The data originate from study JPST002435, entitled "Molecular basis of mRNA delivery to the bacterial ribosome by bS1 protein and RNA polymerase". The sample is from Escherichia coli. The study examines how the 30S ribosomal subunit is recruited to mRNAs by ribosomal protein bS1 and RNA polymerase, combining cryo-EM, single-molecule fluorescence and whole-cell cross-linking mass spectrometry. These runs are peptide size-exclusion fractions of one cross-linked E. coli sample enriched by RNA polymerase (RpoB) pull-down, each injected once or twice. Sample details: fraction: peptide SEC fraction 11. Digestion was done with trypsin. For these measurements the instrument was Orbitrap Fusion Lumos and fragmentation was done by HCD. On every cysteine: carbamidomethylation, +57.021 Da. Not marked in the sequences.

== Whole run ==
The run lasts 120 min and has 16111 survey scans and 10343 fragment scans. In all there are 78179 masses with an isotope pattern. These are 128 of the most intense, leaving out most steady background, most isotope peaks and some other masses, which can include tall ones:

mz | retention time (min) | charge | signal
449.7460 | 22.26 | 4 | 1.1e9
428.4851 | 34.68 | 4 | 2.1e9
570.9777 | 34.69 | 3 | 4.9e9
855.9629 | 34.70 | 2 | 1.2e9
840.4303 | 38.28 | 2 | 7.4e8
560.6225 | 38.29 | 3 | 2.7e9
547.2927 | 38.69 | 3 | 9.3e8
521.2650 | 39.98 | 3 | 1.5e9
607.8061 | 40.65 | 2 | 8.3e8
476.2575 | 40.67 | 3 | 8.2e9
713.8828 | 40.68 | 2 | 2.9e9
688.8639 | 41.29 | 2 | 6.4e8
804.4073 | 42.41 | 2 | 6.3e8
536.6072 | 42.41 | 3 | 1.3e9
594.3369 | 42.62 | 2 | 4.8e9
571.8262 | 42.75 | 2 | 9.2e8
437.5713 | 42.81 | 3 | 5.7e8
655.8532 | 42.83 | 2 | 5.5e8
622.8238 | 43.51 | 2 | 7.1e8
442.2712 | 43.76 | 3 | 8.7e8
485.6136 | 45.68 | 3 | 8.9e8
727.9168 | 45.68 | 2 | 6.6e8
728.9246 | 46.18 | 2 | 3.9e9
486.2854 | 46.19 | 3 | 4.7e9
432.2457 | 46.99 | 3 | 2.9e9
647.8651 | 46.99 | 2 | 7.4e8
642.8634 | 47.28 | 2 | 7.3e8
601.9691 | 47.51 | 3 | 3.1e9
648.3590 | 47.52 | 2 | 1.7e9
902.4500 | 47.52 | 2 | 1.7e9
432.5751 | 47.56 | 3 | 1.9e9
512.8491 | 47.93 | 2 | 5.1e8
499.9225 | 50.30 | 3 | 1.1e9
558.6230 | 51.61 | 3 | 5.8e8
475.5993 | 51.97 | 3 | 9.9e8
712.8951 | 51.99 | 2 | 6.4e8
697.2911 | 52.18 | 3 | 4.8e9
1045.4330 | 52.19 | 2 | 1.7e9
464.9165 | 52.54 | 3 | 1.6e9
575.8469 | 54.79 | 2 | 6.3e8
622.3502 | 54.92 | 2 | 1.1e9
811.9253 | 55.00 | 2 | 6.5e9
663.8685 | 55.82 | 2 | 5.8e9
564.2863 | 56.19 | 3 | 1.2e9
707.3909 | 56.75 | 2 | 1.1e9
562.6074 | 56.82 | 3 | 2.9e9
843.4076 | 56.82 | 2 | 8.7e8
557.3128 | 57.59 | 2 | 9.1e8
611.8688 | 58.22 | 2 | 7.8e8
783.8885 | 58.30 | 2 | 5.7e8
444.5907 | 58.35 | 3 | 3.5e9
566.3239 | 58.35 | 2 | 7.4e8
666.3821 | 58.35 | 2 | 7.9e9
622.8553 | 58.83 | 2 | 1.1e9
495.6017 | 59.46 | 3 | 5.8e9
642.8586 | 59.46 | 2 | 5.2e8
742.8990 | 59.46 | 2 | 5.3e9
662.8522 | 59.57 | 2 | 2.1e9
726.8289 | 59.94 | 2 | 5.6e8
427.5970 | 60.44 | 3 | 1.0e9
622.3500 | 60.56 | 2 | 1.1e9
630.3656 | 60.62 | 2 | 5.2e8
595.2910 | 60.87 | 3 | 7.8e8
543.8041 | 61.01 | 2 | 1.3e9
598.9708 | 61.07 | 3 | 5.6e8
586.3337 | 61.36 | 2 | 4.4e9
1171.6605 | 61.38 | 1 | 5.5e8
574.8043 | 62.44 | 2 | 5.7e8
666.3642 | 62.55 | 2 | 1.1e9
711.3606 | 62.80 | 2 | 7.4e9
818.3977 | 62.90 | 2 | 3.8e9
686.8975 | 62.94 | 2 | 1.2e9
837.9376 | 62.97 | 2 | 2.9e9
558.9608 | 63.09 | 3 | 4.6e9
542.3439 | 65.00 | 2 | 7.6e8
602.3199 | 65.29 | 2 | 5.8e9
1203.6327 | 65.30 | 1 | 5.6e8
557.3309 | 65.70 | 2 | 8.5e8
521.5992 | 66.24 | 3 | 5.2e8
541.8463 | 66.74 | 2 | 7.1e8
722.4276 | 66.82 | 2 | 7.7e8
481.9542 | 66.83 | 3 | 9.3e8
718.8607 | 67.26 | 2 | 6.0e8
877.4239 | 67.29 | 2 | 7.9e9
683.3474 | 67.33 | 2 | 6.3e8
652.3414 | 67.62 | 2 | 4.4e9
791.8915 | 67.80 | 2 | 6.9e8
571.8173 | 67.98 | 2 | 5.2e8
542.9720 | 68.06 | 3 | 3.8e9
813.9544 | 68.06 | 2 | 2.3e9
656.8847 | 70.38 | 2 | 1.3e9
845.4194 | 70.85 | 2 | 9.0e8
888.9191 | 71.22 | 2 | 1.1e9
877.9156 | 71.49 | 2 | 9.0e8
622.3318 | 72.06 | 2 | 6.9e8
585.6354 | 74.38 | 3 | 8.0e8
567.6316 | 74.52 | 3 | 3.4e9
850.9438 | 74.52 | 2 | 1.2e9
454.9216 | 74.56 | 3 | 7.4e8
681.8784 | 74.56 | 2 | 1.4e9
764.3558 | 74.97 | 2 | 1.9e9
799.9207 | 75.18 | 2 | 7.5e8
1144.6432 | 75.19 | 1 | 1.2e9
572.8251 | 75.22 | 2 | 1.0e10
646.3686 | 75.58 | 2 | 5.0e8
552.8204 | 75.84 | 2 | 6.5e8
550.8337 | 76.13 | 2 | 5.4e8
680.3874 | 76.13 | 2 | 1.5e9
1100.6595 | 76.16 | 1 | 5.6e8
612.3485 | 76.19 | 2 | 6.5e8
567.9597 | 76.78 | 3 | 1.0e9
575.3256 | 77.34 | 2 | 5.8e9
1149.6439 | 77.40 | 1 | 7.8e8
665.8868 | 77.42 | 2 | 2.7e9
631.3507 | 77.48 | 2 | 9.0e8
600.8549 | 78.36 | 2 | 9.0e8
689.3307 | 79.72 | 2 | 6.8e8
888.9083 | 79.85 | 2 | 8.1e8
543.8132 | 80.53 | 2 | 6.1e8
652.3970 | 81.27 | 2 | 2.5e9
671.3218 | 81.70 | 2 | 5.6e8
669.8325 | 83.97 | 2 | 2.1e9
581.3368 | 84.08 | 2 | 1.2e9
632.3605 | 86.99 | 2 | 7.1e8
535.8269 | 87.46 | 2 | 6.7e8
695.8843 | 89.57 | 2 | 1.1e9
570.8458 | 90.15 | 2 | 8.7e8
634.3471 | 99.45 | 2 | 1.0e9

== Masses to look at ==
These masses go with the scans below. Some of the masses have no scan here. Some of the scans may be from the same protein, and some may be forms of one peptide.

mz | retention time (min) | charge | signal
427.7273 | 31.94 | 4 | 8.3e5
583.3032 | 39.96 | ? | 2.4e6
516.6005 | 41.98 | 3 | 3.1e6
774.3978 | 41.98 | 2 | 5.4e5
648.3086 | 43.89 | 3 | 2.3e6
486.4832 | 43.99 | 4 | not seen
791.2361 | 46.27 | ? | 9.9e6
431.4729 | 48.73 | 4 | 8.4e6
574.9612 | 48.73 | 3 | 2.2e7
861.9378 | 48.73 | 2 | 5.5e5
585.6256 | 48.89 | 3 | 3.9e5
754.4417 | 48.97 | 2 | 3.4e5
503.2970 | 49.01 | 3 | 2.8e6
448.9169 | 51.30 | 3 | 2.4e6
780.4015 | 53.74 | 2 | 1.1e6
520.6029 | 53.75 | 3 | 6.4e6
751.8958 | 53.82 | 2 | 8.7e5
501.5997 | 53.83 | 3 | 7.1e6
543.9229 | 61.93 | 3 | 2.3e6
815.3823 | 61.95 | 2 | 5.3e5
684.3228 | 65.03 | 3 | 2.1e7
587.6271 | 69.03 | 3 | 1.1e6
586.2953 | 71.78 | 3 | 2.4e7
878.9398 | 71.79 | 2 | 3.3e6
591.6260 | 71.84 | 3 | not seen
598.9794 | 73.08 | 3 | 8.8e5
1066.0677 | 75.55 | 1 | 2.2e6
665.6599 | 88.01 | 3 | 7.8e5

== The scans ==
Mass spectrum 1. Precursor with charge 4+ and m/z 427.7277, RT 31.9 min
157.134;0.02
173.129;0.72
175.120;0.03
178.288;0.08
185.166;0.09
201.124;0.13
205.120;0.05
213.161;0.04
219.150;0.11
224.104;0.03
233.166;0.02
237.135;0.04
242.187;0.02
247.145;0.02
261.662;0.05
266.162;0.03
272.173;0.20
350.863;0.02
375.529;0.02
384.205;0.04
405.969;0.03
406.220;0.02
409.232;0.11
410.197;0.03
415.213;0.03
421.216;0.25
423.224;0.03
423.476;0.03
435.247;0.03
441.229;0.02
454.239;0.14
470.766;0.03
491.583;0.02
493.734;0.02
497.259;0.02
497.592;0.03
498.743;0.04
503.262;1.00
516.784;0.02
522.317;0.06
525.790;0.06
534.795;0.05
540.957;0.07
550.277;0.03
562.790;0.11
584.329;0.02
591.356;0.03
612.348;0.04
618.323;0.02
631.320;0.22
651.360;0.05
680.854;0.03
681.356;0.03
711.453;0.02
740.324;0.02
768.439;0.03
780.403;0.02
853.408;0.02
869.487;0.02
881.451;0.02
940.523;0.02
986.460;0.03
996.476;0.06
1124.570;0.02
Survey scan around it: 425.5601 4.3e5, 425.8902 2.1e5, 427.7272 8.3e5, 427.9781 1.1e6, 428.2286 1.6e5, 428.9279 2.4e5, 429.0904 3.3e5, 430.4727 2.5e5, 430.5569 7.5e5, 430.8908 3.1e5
Best hit: SLFVHKDTEELHPR
How sure: near certain, 99%
Lower-ranked matches: none
Source protein: Isoleucine--tRNA ligase (ileS, Q8XA49)
Matched peaks: a2+ 173.129 | y1+ 175.120 | b2+ 201.124 | y3++ 205.120 | internal FV-CO 219.150 | internal VH 237.135 | internal FV 247.145 | y4++ 261.662 | internal HK 266.162 | y2+ 272.173 | y9+++ 375.529 | internal FVH 384.205 | y13++++ 405.969 | y13++++ M+1 406.220 | y3+ 409.232 | y10+++ 421.216 | precursor-H2O++++ 423.224 | precursor-H2O++++ M+1 423.476 | y7++ 441.229 | y11+++ 454.239 | y8++ 498.743 | y12+++ 503.262 | y4+ 522.317 | y13+++ 540.957 | y9++ 562.790 | y10++ 631.320 | y5+ 651.360 | y11++ 680.854 | y11++ M+1 681.356 | y6+ 780.403 | y7+ 881.451 | y8+ 996.476 | y9+ 1124.570

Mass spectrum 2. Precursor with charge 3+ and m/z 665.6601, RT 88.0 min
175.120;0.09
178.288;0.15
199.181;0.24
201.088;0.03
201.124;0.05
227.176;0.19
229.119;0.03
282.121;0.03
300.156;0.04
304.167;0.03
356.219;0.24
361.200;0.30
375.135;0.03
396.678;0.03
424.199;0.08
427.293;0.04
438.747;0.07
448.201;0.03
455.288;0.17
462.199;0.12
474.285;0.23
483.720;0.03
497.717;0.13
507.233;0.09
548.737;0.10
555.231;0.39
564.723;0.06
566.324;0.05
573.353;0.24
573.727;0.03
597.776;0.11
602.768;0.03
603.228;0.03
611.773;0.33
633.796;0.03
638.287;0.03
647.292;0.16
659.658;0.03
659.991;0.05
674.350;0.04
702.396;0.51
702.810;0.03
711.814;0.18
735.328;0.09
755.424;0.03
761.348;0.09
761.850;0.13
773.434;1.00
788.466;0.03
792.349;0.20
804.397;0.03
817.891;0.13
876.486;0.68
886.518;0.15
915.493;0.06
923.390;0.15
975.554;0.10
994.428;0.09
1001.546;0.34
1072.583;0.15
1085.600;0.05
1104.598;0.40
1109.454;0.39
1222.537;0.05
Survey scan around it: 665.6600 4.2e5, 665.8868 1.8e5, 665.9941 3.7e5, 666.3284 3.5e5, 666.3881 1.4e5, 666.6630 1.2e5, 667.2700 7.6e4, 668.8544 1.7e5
Best hit: SGHPGAPMGMADIAEVLWR
How sure: near certain, 99%
Lower-ranked matches: none
Source protein: Transketolase 1 (tktA, P27302)
Matched peaks: y1+ 175.120 | internal AE 201.088 | internal DI-CO 201.124 | internal DI 229.119 | b3+ 282.121 | internal ADI 300.156 | y2+ 361.200 | internal GMAD 375.135 | b9++ 396.678 | b10++ 462.199 | y3+ 474.285 | b11++ 497.717 | b6+ 507.233 | b12++ 555.231 | y4+ 573.353 | b13-H2O++ 602.768 | internal PMGMAD 603.228 | b13++ 611.773 | b14-H2O++ 638.287 | b14++ 647.292 | precursor-H2O+++ 659.658 | precursor-NH3+++ 659.991 | y5+ 702.396 | b15-H2O++ 702.810 | b15++ 711.814 | b8+ 735.328 | y6-H2O+ 755.424 | b16++ 761.348 | b16++ M+1 761.850 | y6+ 773.434 | b9+ 792.349 | b17++ 817.891 | y7+ 886.518 | b10+ 923.390 | b11+ 994.428 | y8+ 1001.546 | y9+ 1072.583 | b12+ 1109.454 | b13+ 1222.537

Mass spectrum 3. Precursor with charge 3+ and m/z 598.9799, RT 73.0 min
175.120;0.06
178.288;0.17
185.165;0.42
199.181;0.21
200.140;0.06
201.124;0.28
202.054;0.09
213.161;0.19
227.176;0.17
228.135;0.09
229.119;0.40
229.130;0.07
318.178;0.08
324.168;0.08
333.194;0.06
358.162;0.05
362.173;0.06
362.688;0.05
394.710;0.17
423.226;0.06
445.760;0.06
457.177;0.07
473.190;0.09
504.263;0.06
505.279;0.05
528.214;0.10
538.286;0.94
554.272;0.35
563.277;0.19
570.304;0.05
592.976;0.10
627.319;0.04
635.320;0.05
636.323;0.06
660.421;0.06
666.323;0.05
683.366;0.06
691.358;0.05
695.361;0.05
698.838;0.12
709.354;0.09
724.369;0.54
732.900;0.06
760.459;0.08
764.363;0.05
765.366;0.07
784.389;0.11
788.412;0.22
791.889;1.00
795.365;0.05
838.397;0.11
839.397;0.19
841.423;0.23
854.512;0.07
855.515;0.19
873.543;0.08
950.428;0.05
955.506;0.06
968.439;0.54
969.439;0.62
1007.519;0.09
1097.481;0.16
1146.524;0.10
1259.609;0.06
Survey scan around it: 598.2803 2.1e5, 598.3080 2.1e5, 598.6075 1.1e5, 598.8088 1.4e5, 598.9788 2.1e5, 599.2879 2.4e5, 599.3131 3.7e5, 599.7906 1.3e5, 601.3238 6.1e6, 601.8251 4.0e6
Best hit: LVSVHINDEPWTAWK
How sure: near certain, 99%
Lower-ranked matches: none
Source protein: Aminopeptidase N (pepN, P04825)
Matched peaks: a2+ 185.165 | b2+ 213.161 | internal SVH 324.168 | y2+ 333.194 | y6++ 394.710 | b9++ 504.263 | y4+ 505.279 | internal DEPW 528.214 | precursor-H2O+++ 592.976 | y5+ 691.358 | y11++ 698.838 | y6+ 788.412 | y13++ 791.889 | y14++ 841.423 | b9+ 1007.519 | y9+ 1146.524 | y10+ 1259.609

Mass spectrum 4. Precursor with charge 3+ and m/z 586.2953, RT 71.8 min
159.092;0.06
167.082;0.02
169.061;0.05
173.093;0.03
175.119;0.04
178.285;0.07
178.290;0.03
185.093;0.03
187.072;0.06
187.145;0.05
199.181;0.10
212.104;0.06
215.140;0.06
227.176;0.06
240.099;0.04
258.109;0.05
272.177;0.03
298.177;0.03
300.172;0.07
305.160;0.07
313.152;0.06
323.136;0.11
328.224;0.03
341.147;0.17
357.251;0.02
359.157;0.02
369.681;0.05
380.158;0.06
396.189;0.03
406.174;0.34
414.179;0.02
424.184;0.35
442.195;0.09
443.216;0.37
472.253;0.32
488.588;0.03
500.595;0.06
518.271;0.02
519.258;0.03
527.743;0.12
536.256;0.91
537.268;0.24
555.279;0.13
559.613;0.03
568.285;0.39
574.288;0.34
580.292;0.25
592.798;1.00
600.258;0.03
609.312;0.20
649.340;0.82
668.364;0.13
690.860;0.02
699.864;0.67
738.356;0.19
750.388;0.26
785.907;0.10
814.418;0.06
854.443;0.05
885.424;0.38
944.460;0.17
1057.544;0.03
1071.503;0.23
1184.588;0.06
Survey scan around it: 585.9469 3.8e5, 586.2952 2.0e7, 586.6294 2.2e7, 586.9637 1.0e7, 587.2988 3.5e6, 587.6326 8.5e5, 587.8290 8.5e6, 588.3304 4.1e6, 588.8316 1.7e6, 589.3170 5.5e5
Best hit: EGATTLLWFEHPAER
How sure: near certain, 99%
Lower-ranked matches: none
Source protein: tRNA-modifying protein YgfZ (ygfZ, Q8XD41)
Matched peaks: immonium W 159.092 | b2-H2O+ 169.061 | internal AT 173.093 | y1+ 175.119 | b2+ 187.072 | internal TL-CO 187.145 | internal LL-CO 199.181 | internal TL 215.140 | internal LL 227.176 | b3-H2O+ 240.099 | b3+ 258.109 | internal LW-CO 272.177 | internal LW 300.172 | y5++ 305.160 | internal TLL 328.224 | b4-H2O+ 341.147 | b4+ 359.157 | y6++ 369.681 | internal FEH 414.179 | b5-H2O+ 442.195 | y7++ 443.216 | y4+ 472.253 | y12+++ 500.595 | y8-NH3++ 527.743 | y8++ 536.256 | b6-H2O+ 555.279 | precursor-H2O+++ 580.292 | y9++ 592.798 | internal WFEH 600.258 | y5+ 609.312 | y10++ 649.340 | b7-H2O+ 668.364 | y11-H2O++ 690.860 | y11++ 699.864 | y6+ 738.356 | y12++ 750.388 | y13++ 785.907 | y14++ 814.418 | b8-H2O+ 854.443 | y7+ 885.424 | y8+ 1071.503 | y9+ 1184.588

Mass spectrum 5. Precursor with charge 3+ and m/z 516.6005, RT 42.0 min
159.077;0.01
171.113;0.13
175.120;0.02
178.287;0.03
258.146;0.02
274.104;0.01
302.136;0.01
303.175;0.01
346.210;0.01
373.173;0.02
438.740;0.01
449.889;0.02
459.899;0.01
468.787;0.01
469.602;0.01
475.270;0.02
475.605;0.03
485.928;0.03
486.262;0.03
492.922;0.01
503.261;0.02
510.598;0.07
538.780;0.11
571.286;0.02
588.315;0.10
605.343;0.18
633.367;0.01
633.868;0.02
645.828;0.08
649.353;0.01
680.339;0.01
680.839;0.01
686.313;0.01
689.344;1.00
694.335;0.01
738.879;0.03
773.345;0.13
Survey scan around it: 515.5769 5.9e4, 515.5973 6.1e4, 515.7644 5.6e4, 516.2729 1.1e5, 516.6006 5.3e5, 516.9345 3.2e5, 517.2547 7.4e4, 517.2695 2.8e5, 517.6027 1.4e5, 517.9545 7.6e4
Best hit: AVSDVAERDPGYLR
How sure: near certain, 99%
Lower-ranked matches: none
Source protein: Exodeoxyribonuclease 10 (exoX, P0AEK0)
Matched peaks: b2+ 171.113 | y1+ 175.120 | b3+ 258.146 | internal VSD 302.136 | y5++ 303.175 | b4+ 373.173 | y7++ 438.740 | y12+++ 459.899 | y13+++ 492.922 | y8++ 503.261 | precursor-H2O+++ 510.598 | y9++ 538.780 | y10++ 588.315 | y5+ 605.343 | y11++ 645.828 | y12-H2O++ 680.339 | y12-H2O++ M+1 680.839 | y12++ 689.344 | y13++ 738.879

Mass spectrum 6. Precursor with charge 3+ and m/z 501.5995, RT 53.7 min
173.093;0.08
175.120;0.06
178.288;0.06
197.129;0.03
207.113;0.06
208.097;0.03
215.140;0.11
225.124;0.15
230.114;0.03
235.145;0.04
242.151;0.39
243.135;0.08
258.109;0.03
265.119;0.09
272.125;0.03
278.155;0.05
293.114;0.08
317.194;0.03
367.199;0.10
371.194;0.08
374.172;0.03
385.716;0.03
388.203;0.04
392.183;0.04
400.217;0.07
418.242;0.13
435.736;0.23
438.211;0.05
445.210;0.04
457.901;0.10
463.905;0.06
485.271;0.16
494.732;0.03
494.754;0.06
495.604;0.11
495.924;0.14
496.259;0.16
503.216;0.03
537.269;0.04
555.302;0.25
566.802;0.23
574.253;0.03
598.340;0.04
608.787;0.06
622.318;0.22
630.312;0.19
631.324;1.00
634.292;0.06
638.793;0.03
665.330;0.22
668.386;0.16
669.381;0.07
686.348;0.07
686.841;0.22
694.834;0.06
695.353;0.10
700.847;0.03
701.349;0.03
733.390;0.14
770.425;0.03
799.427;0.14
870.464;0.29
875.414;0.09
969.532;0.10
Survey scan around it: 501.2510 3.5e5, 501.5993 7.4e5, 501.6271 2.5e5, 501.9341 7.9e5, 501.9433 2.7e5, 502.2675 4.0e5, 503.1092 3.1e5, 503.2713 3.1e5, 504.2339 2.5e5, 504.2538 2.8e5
Best hit: LQEYVAMLHTAAR
How sure: near certain, 99%
Lower-ranked matches: none
Source protein: HTH-type transcriptional regulator KdgR (kdgR, P76268)
Matched peaks: internal TA 173.093 | y1+ 175.120 | b2-NH3+ 225.124 | internal QE-CO 230.114 | b2+ 242.151 | internal QE 258.109 | internal EY-CO 265.119 | y5++ 278.155 | internal EY 293.114 | y3+ 317.194 | b3+ 371.194 | internal EYV-H2O 374.172 | internal EYV 392.183 | y7++ 400.217 | y4+ 418.242 | y8++ 435.736 | y12+++ 463.905 | y9++ 485.271 | precursor-NH3+++ 495.924 | precursor-NH3+++ M+1 496.259 | y5+ 555.302 | y10++ 566.802 | y11-H2O++ 622.318 | y11++ 631.324 | y6+ 668.386 | b6-H2O+ 686.348 | y12-NH3++ 686.841 | y12++ 695.353 | y7+ 799.427 | y8+ 870.464 | y9+ 969.532

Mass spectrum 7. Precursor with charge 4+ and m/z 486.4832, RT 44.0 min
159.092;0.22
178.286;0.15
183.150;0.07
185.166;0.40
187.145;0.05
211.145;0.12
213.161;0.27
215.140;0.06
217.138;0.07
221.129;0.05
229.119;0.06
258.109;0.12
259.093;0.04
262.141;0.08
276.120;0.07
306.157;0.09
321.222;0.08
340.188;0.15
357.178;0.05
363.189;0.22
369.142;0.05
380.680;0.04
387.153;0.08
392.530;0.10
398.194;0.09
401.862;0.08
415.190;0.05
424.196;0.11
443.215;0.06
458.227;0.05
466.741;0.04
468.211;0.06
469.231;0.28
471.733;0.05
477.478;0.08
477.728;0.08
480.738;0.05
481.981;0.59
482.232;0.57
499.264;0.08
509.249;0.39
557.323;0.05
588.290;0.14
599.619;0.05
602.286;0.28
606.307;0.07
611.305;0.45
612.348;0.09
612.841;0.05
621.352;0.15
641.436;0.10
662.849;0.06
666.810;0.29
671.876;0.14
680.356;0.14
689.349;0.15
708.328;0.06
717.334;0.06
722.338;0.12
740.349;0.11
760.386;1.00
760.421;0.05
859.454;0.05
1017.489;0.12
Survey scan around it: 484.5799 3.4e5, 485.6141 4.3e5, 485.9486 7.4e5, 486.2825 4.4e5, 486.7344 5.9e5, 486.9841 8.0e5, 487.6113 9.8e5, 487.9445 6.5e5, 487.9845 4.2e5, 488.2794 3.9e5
Best hit: AGQAHSHASLGWETFTDK
How sure: near certain, 99%
Lower-ranked matches: none
Source protein: Uracil-DNA glycosylase (ung, Q8X444)
Matched peaks: immonium W 159.092 | y2+ 262.141 | y5++ 306.157 | y3+ 363.189 | b8++ 380.680 | b12+++ 401.862 | b9-H2O++ 415.190 | b9++ 424.196 | b10-H2O++ 471.733 | b10++ 480.738 | precursor-H2O++++ 481.981 | precursor-NH3++++ 482.232 | b11++ 509.249 | b12++ 602.286 | y5+ 611.305 | b13++ 666.810 | b14-H2O++ 708.328 | b14++ 717.334 | y6-H2O+ 722.338 | y6+ 740.349 | b11+ 1017.489

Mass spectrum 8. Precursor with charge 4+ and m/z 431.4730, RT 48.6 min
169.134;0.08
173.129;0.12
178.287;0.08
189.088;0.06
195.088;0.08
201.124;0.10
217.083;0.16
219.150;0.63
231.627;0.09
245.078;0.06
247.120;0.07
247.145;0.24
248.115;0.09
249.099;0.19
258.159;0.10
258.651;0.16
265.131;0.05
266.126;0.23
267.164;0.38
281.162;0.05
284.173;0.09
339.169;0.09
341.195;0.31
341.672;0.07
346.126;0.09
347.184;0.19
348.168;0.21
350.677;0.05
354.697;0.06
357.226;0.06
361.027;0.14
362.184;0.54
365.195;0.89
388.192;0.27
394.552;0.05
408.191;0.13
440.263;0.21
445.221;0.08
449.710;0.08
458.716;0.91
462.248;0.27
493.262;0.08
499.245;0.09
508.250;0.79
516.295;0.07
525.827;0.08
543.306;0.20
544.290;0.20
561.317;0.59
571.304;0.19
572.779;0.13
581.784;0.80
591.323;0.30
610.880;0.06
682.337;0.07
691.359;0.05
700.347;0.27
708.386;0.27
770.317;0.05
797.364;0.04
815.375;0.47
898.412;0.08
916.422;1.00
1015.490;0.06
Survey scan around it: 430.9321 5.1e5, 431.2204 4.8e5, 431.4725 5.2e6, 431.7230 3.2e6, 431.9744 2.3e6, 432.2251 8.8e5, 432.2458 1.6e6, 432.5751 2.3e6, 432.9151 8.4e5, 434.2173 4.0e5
Best hit: QHVPVFVTDEMVGHK
How sure: near certain, 99%
Lower-ranked matches: none
Source protein: Small ribosomal subunit protein uS19 (rpsS, P0A7U5)
Matched peaks: internal VT-CO 173.129 | internal TD-CO 189.088 | internal GH 195.088 | internal VT 201.124 | internal TD 217.083 | internal VF-CO 219.150 | b4++ 231.627 | internal DE 245.078 | internal VF 247.145 | b2-H2O+ 248.115 | b2-NH3+ 249.099 | b2+ 266.126 | b5++ 281.162 | y2+ 284.173 | y9+++ 339.169 | y3+ 341.195 | y6-H2O++ 341.672 | internal TDE 346.126 | b3-H2O+ 347.184 | b3-NH3+ 348.168 | y6++ 350.677 | b6++ 354.697 | b3+ 365.195 | y10+++ 388.192 | y7++ 408.191 | y4+ 440.263 | b4-NH3+ 445.221 | y8-H2O++ 449.710 | y8++ 458.716 | b4+ 462.248 | y9-H2O++ 499.245 | y9++ 508.250 | b5-H2O+ 543.306 | b5-NH3+ 544.290 | b5+ 561.317 | y5+ 571.304 | y10-H2O++ 572.779 | y10++ 581.784 | y6-H2O+ 682.337 | b6-NH3+ 691.359 | y6+ 700.347 | b6+ 708.386 | y7-H2O+ 797.364 | y7+ 815.375 | y8-H2O+ 898.412 | y8+ 916.422 | y9+ 1015.490

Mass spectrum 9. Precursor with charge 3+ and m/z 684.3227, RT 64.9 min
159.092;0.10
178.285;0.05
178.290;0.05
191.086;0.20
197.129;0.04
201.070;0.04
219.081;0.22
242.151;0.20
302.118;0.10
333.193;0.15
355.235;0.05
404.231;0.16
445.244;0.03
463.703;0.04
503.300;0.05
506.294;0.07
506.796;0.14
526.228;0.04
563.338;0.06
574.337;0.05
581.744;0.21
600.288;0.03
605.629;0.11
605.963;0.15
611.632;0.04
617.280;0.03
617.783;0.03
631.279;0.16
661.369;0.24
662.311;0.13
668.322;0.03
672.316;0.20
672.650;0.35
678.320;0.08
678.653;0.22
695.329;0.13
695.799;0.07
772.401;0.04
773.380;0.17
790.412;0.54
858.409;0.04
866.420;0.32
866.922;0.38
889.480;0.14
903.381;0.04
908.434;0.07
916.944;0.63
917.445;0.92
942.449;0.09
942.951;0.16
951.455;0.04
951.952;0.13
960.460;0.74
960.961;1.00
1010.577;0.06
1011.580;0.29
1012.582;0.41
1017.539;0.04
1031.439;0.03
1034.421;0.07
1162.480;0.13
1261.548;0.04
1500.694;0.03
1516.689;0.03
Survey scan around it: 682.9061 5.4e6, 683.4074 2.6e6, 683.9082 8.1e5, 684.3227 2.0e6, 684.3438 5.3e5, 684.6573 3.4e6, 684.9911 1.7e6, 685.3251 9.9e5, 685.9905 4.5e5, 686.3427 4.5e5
Best hit: MSTWRPCDQVESAVAWK
How sure: near certain, 99%
Lower-ranked matches: none
Source protein: Transketolase 1 (tktA, P27302)
Matched peaks: immonium W 159.092 | a2+ 191.086 | b2-H2O+ 201.070 | b2+ 219.081 | internal AVA 242.151 | b3-H2O+ 302.118 | y2+ 333.193 | y3+ 404.231 | y8++ 445.244 | y4+ 503.300 | y5+ 574.337 | b9++ 581.744 | y15+++ 611.632 | b10++ 631.279 | y6+ 661.369 | b5+ 662.311 | precursor-H2O+++ 678.320 | precursor-NH3+++ 678.653 | y12++ 695.329 | b11++ 695.799 | y7-H2O+ 772.401 | y13++ 773.380 | y7+ 790.412 | y14++ 866.420 | y14++ M+1 866.922 | y8+ 889.480 | y15-NH3++ 908.434 | y15++ 916.944 | y15++ M+1 917.445 | y16-H2O++ 951.455 | y16-NH3++ 951.952 | y16++ 960.460 | y16++ M+1 960.961 | y9+ 1017.539 | b8+ 1034.421 | b9+ 1162.480 | b10+ 1261.548

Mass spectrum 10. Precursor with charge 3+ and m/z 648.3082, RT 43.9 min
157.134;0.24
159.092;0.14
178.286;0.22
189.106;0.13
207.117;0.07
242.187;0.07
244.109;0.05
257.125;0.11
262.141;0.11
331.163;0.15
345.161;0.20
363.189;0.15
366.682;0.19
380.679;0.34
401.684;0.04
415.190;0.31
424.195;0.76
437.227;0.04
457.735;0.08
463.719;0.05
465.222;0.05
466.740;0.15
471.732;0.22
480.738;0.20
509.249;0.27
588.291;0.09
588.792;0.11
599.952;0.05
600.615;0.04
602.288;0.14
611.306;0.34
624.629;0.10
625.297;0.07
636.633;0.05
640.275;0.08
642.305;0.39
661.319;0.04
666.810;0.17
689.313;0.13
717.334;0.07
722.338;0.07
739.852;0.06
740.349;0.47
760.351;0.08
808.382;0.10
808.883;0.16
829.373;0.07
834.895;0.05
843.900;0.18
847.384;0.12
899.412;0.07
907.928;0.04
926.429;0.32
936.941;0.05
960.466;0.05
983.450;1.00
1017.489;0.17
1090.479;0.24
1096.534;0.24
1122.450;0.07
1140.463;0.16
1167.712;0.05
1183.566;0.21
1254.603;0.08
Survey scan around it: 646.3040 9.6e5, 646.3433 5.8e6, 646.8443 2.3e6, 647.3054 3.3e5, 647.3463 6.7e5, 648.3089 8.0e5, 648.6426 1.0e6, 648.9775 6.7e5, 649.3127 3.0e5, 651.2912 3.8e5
The same neutral mass as scan 7, in a different charge state and at about the same time. Shared peaks include scan 7's b11++, b12++, b13++, b14++, y2+, y3+, y5+ and y6+.
Best hit: AGQAHSHASLGWETFTDK
How sure: near certain, 99%
Lower-ranked matches: none
Source protein: Uracil-DNA glycosylase (ung, Q8X444)
Matched peaks: immonium W 159.092 | internal GW 244.109 | b3+ 257.125 | y2+ 262.141 | b7++ 345.161 | y3+ 363.189 | b8++ 380.679 | b9-H2O++ 415.190 | b9++ 424.195 | a5+ 437.227 | y7++ 463.719 | b5+ 465.222 | b10-H2O++ 471.732 | b10++ 480.738 | b11++ 509.249 | b12++ 602.288 | y5+ 611.306 | y17+++ 624.629 | precursor-H2O+++ 642.305 | a7+ 661.319 | b13++ 666.810 | b7+ 689.313 | b14++ 717.334 | y6-H2O+ 722.338 | y13++ 739.852 | y6+ 740.349 | b8+ 760.351 | y14++ 808.382 | y14++ M+1 808.883 | b9-H2O+ 829.373 | y15-H2O++ 834.895 | y15++ 843.900 | b9+ 847.384 | y16-NH3++ 899.412 | y16++ 907.928 | y7+ 926.429 | b10+ 960.466 | y8+ 983.450 | b11+ 1017.489 | y9+ 1096.534 | y10+ 1183.566 | y11+ 1254.603

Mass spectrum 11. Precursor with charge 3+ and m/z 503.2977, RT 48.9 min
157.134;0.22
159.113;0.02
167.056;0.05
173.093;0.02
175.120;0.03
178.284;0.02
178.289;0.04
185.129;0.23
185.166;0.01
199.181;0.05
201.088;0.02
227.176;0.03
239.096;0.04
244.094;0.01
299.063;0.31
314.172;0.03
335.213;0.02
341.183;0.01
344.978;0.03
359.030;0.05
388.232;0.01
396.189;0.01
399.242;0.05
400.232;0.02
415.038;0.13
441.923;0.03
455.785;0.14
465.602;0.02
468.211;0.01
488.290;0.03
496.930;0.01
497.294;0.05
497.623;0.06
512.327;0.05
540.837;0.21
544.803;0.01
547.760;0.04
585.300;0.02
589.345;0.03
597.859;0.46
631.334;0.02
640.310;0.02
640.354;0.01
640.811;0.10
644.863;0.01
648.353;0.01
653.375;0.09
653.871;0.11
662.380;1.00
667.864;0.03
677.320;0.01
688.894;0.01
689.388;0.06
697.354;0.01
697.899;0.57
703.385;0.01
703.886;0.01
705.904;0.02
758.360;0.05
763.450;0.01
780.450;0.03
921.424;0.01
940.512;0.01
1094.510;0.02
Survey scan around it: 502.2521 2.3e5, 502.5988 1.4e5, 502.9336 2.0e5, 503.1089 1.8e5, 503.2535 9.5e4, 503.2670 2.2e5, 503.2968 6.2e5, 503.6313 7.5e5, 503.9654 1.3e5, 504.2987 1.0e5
Best hit: LAENGLIQIRPQR
How sure: near certain, 99%
Lower-ranked matches: none
Source protein: Uncharacterized HTH-type transcriptional regulator YdfH (ydfH, P0ACM3)
Matched peaks: a2+ 157.134 | internal AE-CO 173.093 | y1+ 175.120 | b2+ 185.129 | internal LI-CO 199.181 | internal AE 201.088 | internal LI 227.176 | internal EN 244.094 | b3+ 314.172 | y5++ 335.213 | y6++ 399.242 | y3+ 400.232 | y11+++ 441.923 | y7++ 455.785 | y12+++ 465.602 | b5-NH3+ 468.211 | precursor-H2O+++ 497.294 | precursor-NH3+++ 497.623 | y8++ 512.327 | y9++ 540.837 | y10-NH3++ 589.345 | y10++ 597.859 | y11-H2O++ 653.375 | y11-NH3++ 653.871 | y11++ 662.380 | y12-H2O++ 688.894 | y12-NH3++ 689.388 | y12++ 697.899 | y6-NH3+ 780.450

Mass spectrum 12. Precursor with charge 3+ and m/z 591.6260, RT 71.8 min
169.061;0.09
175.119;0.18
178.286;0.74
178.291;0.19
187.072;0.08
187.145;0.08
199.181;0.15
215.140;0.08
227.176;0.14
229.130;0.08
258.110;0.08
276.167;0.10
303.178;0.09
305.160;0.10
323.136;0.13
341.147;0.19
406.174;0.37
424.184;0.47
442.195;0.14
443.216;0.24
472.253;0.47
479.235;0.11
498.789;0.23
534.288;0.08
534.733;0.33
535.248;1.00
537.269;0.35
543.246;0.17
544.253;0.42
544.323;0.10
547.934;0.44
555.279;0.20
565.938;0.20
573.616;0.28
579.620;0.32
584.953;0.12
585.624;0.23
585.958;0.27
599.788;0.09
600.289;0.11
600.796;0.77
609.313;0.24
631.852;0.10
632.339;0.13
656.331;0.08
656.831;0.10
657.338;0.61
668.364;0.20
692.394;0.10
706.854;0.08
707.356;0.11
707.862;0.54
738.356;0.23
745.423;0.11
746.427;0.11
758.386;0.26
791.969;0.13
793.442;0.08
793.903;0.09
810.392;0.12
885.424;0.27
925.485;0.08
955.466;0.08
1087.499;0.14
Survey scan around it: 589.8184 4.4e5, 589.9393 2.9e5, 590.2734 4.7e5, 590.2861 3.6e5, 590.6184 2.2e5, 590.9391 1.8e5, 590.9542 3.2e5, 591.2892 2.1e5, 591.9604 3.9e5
Against scan 4, this peptide measures about 15.99 Da heavier. The peaks in common include that scan's b3+, y1+, y4+, y5+, y5++, y6+, y7+ and y7++. Moved by the same mass, divided by the ion's charge: that scan's y8+ to 1087.499, y8++ to 544.253, y9++ to 600.796, y10++ to 657.338, y11++ to 707.862.
Best hit: EGATTLLW[Oxidation]FEHPAER
How sure: very likely, 90%
Lower-ranked matches: none
Source protein: tRNA-modifying protein YgfZ (ygfZ, Q8XD41)
Matched peaks: b2-H2O+ 169.061 | y1+ 175.119 | b2+ 187.072 | internal TL-CO 187.145 | internal LL-CO 199.181 | internal TL 215.140 | internal LL 227.176 | b3+ 258.110 | y5++ 305.160 | b4-H2O+ 341.147 | b5-H2O+ 442.195 | y7++ 443.216 | y4+ 472.253 | y8-H2O++ 535.248 | y8++ 544.253 | b6-H2O+ 555.279 | precursor-H2O+++ 585.624 | precursor-H2O+++ M+1 585.958 | y9++ 600.796 | y5+ 609.313 | y10++ 657.338 | b7-H2O+ 668.364 | y11++ 707.862 | y6+ 738.356 | y12++ 758.386 | y13++ 793.903 | y7+ 885.424 | y8+ 1087.499

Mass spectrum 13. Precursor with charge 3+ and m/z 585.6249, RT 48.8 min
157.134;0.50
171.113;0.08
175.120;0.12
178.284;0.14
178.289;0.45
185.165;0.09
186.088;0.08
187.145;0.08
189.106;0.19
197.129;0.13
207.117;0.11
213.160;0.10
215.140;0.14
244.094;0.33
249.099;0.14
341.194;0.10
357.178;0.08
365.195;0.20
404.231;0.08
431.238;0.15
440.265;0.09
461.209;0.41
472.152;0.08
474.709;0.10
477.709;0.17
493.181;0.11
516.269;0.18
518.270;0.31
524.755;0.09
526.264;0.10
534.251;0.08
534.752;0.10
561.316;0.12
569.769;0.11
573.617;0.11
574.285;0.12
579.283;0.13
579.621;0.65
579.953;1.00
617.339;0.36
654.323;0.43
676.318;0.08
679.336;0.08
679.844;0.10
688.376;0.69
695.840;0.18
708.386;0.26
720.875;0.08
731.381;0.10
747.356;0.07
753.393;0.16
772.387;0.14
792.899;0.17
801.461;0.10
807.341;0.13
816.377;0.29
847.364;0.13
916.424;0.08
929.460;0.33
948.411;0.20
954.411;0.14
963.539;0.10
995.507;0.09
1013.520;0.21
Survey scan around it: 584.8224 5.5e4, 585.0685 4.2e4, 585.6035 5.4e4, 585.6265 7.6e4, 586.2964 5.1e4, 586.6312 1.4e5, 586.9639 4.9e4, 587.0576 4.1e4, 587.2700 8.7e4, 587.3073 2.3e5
Relative to scan 8, the neutral mass is about 31.99 Da heavier. Recurring here: scan 8's b3+, b5+, b6+, y3+ and y4+. Moved by the same mass, divided by the ion's charge: scan 8's y7+ to 847.364, y8+ to 948.411, y8++ to 474.709.
Best hit: QHVPVFVTDEM[Dioxidation]VGHK
How sure: very likely, 85%
Lower-ranked matches: none of these [long shot, 15%]
Source protein: Small ribosomal subunit protein uS19 (rpsS, P0A7U5)
Matched peaks: b2-NH3+ 249.099 | y3+ 341.194 | b3+ 365.195 | b7++ 404.231 | y4+ 440.265 | y8++ 474.709 | b5+ 561.316 | precursor-H2O+++ 579.621 | precursor-NH3+++ 579.953 | y12++ 695.840 | b6+ 708.386 | y7+ 847.364 | y8+ 948.411

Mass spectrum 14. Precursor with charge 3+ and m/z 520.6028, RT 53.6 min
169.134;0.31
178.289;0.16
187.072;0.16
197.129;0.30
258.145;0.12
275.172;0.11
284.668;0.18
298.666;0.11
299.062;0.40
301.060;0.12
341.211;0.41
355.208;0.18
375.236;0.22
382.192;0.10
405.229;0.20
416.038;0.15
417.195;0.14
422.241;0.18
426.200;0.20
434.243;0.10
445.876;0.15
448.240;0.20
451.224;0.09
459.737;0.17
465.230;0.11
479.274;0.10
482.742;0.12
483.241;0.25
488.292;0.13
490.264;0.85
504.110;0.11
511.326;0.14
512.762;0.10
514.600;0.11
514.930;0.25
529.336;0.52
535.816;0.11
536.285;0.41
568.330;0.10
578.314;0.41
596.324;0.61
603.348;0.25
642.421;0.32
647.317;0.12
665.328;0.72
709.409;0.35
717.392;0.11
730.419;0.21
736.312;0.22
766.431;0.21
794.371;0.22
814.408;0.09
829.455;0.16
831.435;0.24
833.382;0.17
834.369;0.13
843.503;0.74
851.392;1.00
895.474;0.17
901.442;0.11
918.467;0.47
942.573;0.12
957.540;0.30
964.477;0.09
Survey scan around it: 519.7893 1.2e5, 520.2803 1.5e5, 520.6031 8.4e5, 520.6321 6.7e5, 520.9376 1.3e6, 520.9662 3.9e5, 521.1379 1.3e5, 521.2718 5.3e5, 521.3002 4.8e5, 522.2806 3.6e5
Best hit: MIHTLLGEENFQK
How sure: near certain, 99%
Lower-ranked matches: none
Source protein: Aminopeptidase N (pepN, P04825)
Matched peaks: internal GE 187.072 | y2-NH3+ 258.145 | y2+ 275.172 | b5++ 298.666 | b6++ 355.208 | b3+ 382.192 | y7-H2O++ 417.195 | y3+ 422.241 | y7++ 426.200 | b8++ 448.240 | b4-H2O+ 465.230 | y8++ 482.742 | b4+ 483.241 | b9++ 512.762 | precursor-H2O+++ 514.600 | precursor-NH3+++ 514.930 | y4+ 536.285 | a5+ 568.330 | b5-H2O+ 578.314 | b5+ 596.324 | y5-H2O+ 647.317 | y5+ 665.328 | b6+ 709.409 | b7+ 766.431 | y6+ 794.371 | y7-H2O+ 833.382 | y7-NH3+ 834.369 | y7+ 851.392 | b8+ 895.474 | y8+ 964.477
Likely interfering peptide: KTVSIISGGNIDLSR (3+), giving y3+ 375.236 | y4+ 490.264 | b5+ 529.336 | y5+ 603.348 | b6+ 642.421 | y6+ 717.392 | y8+ 831.435 | y9+ 918.467 | b10+ 957.540

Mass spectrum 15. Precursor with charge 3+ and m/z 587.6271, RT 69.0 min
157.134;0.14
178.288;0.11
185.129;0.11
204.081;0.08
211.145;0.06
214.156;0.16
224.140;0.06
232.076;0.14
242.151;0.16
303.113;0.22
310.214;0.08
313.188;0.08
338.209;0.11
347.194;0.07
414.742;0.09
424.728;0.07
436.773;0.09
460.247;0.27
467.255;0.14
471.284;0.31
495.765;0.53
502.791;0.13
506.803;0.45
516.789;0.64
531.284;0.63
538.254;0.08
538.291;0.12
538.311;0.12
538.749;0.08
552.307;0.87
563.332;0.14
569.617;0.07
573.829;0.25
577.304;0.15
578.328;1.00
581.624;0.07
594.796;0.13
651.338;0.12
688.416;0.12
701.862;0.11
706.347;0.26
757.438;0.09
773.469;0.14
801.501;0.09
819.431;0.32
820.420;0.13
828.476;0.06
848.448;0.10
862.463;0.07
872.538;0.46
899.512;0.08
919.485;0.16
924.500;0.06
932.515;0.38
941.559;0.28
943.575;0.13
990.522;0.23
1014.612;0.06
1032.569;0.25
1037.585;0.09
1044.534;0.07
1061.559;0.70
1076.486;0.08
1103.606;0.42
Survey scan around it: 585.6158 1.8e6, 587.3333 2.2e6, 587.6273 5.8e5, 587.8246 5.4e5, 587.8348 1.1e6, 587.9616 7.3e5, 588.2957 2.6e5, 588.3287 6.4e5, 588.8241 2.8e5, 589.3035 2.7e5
Best hit: EGATTLLW[Trp->Kynurenin]FEHPAER
How sure: long shot, 35%
Lower-ranked matches: none of these [likely, 65%]
Source protein: tRNA-modifying protein YgfZ (ygfZ, Q8XD41), if the peptide is right
Matched peaks: y8++ 538.254 | precursor-H2O+++ 581.624 | y9++ 594.796 | y10++ 651.338 | y11++ 701.862

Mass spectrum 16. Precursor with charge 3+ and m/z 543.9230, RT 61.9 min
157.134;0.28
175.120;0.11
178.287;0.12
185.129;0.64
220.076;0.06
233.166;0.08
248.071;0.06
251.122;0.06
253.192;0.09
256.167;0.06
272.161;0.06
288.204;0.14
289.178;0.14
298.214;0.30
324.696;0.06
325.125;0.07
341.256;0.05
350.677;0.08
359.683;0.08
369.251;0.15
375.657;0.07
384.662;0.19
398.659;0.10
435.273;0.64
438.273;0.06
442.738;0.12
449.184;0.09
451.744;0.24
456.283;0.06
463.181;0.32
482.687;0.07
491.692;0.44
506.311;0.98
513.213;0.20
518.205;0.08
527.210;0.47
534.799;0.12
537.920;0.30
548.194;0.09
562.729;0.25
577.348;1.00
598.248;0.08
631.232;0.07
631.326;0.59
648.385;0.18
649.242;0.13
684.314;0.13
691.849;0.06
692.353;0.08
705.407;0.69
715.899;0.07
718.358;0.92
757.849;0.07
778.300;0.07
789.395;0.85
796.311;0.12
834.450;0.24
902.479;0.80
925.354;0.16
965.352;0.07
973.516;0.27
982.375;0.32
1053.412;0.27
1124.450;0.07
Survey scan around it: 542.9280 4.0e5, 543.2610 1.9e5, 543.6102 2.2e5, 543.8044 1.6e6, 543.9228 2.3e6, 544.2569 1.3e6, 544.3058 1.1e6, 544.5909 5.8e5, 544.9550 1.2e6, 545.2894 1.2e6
Best hit: CSYHTFEGAAAFLR
How sure: near certain, 99%
Lower-ranked matches: none
Source protein: Bacterial non-heme ferritin (ftnA, P0A9A0)
Matched peaks: y1+ 175.120 | a2+ 220.076 | b2+ 248.071 | y2+ 288.204 | y5++ 289.178 | y6++ 324.696 | b5++ 325.125 | b6++ 398.659 | y3+ 435.273 | b7++ 463.181 | b8-H2O++ 482.687 | b8++ 491.692 | y4+ 506.311 | b9-H2O++ 518.205 | b9++ 527.210 | precursor-H2O+++ 537.920 | b4+ 548.194 | b10++ 562.729 | y5+ 577.348 | b11++ 598.248 | b5-H2O+ 631.232 | y6+ 648.385 | b5+ 649.242 | y12++ 691.849 | y12++ M+1 692.353 | y7+ 705.407 | b6-H2O+ 778.300 | b6+ 796.311 | y8+ 834.450 | b7+ 925.354 | b8+ 982.375 | b9+ 1053.412 | b10+ 1124.450

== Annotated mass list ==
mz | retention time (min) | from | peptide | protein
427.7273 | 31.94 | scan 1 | SLFVHKDTEELHPR | ileS
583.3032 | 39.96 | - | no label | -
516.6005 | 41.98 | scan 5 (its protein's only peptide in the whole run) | AVSDVAERDPGYLR | exoX (rests on one peptide)
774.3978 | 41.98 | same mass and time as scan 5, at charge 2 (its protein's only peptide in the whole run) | AVSDVAERDPGYLR | exoX (rests on one peptide)
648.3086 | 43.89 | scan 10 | AGQAHSHASLGWETFTDK | ung
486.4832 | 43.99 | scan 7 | AGQAHSHASLGWETFTDK | ung
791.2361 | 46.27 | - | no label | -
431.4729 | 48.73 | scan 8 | QHVPVFVTDEMVGHK | rpsS
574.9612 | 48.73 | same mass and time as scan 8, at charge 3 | QHVPVFVTDEMVGHK | rpsS
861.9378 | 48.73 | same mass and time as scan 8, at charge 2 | QHVPVFVTDEMVGHK | rpsS
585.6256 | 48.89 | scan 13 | QHVPVFVTDEM[Dioxidation]VGHK | rpsS
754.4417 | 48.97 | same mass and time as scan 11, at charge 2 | LAENGLIQIRPQR | ydfH
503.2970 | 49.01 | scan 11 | LAENGLIQIRPQR | ydfH
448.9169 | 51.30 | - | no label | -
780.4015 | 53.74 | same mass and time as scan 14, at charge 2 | MIHTLLGEENFQK | pepN
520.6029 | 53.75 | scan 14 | MIHTLLGEENFQK | pepN
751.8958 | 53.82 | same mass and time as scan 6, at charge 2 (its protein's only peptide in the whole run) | LQEYVAMLHTAAR | kdgR (rests on one peptide)
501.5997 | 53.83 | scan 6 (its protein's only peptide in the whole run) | LQEYVAMLHTAAR | kdgR (rests on one peptide)
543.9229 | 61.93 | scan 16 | CSYHTFEGAAAFLR | ftnA
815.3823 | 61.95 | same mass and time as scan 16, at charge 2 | CSYHTFEGAAAFLR | ftnA
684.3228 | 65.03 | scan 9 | MSTWRPCDQVESAVAWK | tktA
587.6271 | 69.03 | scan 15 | EGATTLLW[Trp->Kynurenin]FEHPAER (only a guess) | ygfZ, if the peptide is right
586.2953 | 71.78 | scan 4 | EGATTLLWFEHPAER | ygfZ
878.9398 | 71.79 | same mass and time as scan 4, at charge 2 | EGATTLLWFEHPAER | ygfZ
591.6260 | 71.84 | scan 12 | EGATTLLW[Oxidation]FEHPAER | ygfZ
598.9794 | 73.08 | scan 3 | LVSVHINDEPWTAWK | pepN
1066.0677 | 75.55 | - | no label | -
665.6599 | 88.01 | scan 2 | SGHPGAPMGMADIAEVLWR | tktA

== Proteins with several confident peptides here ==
- Scans 2 and 9: 2 peptides of Transketolase 1 (tktA, P27302). These scans cover residues 24-42 and 488-504 of its 663 residues.
- Scans 3 and 14: 2 peptides of Aminopeptidase N (pepN, P04825). These scans cover residues 61-75 and 390-402 of its 870 residues.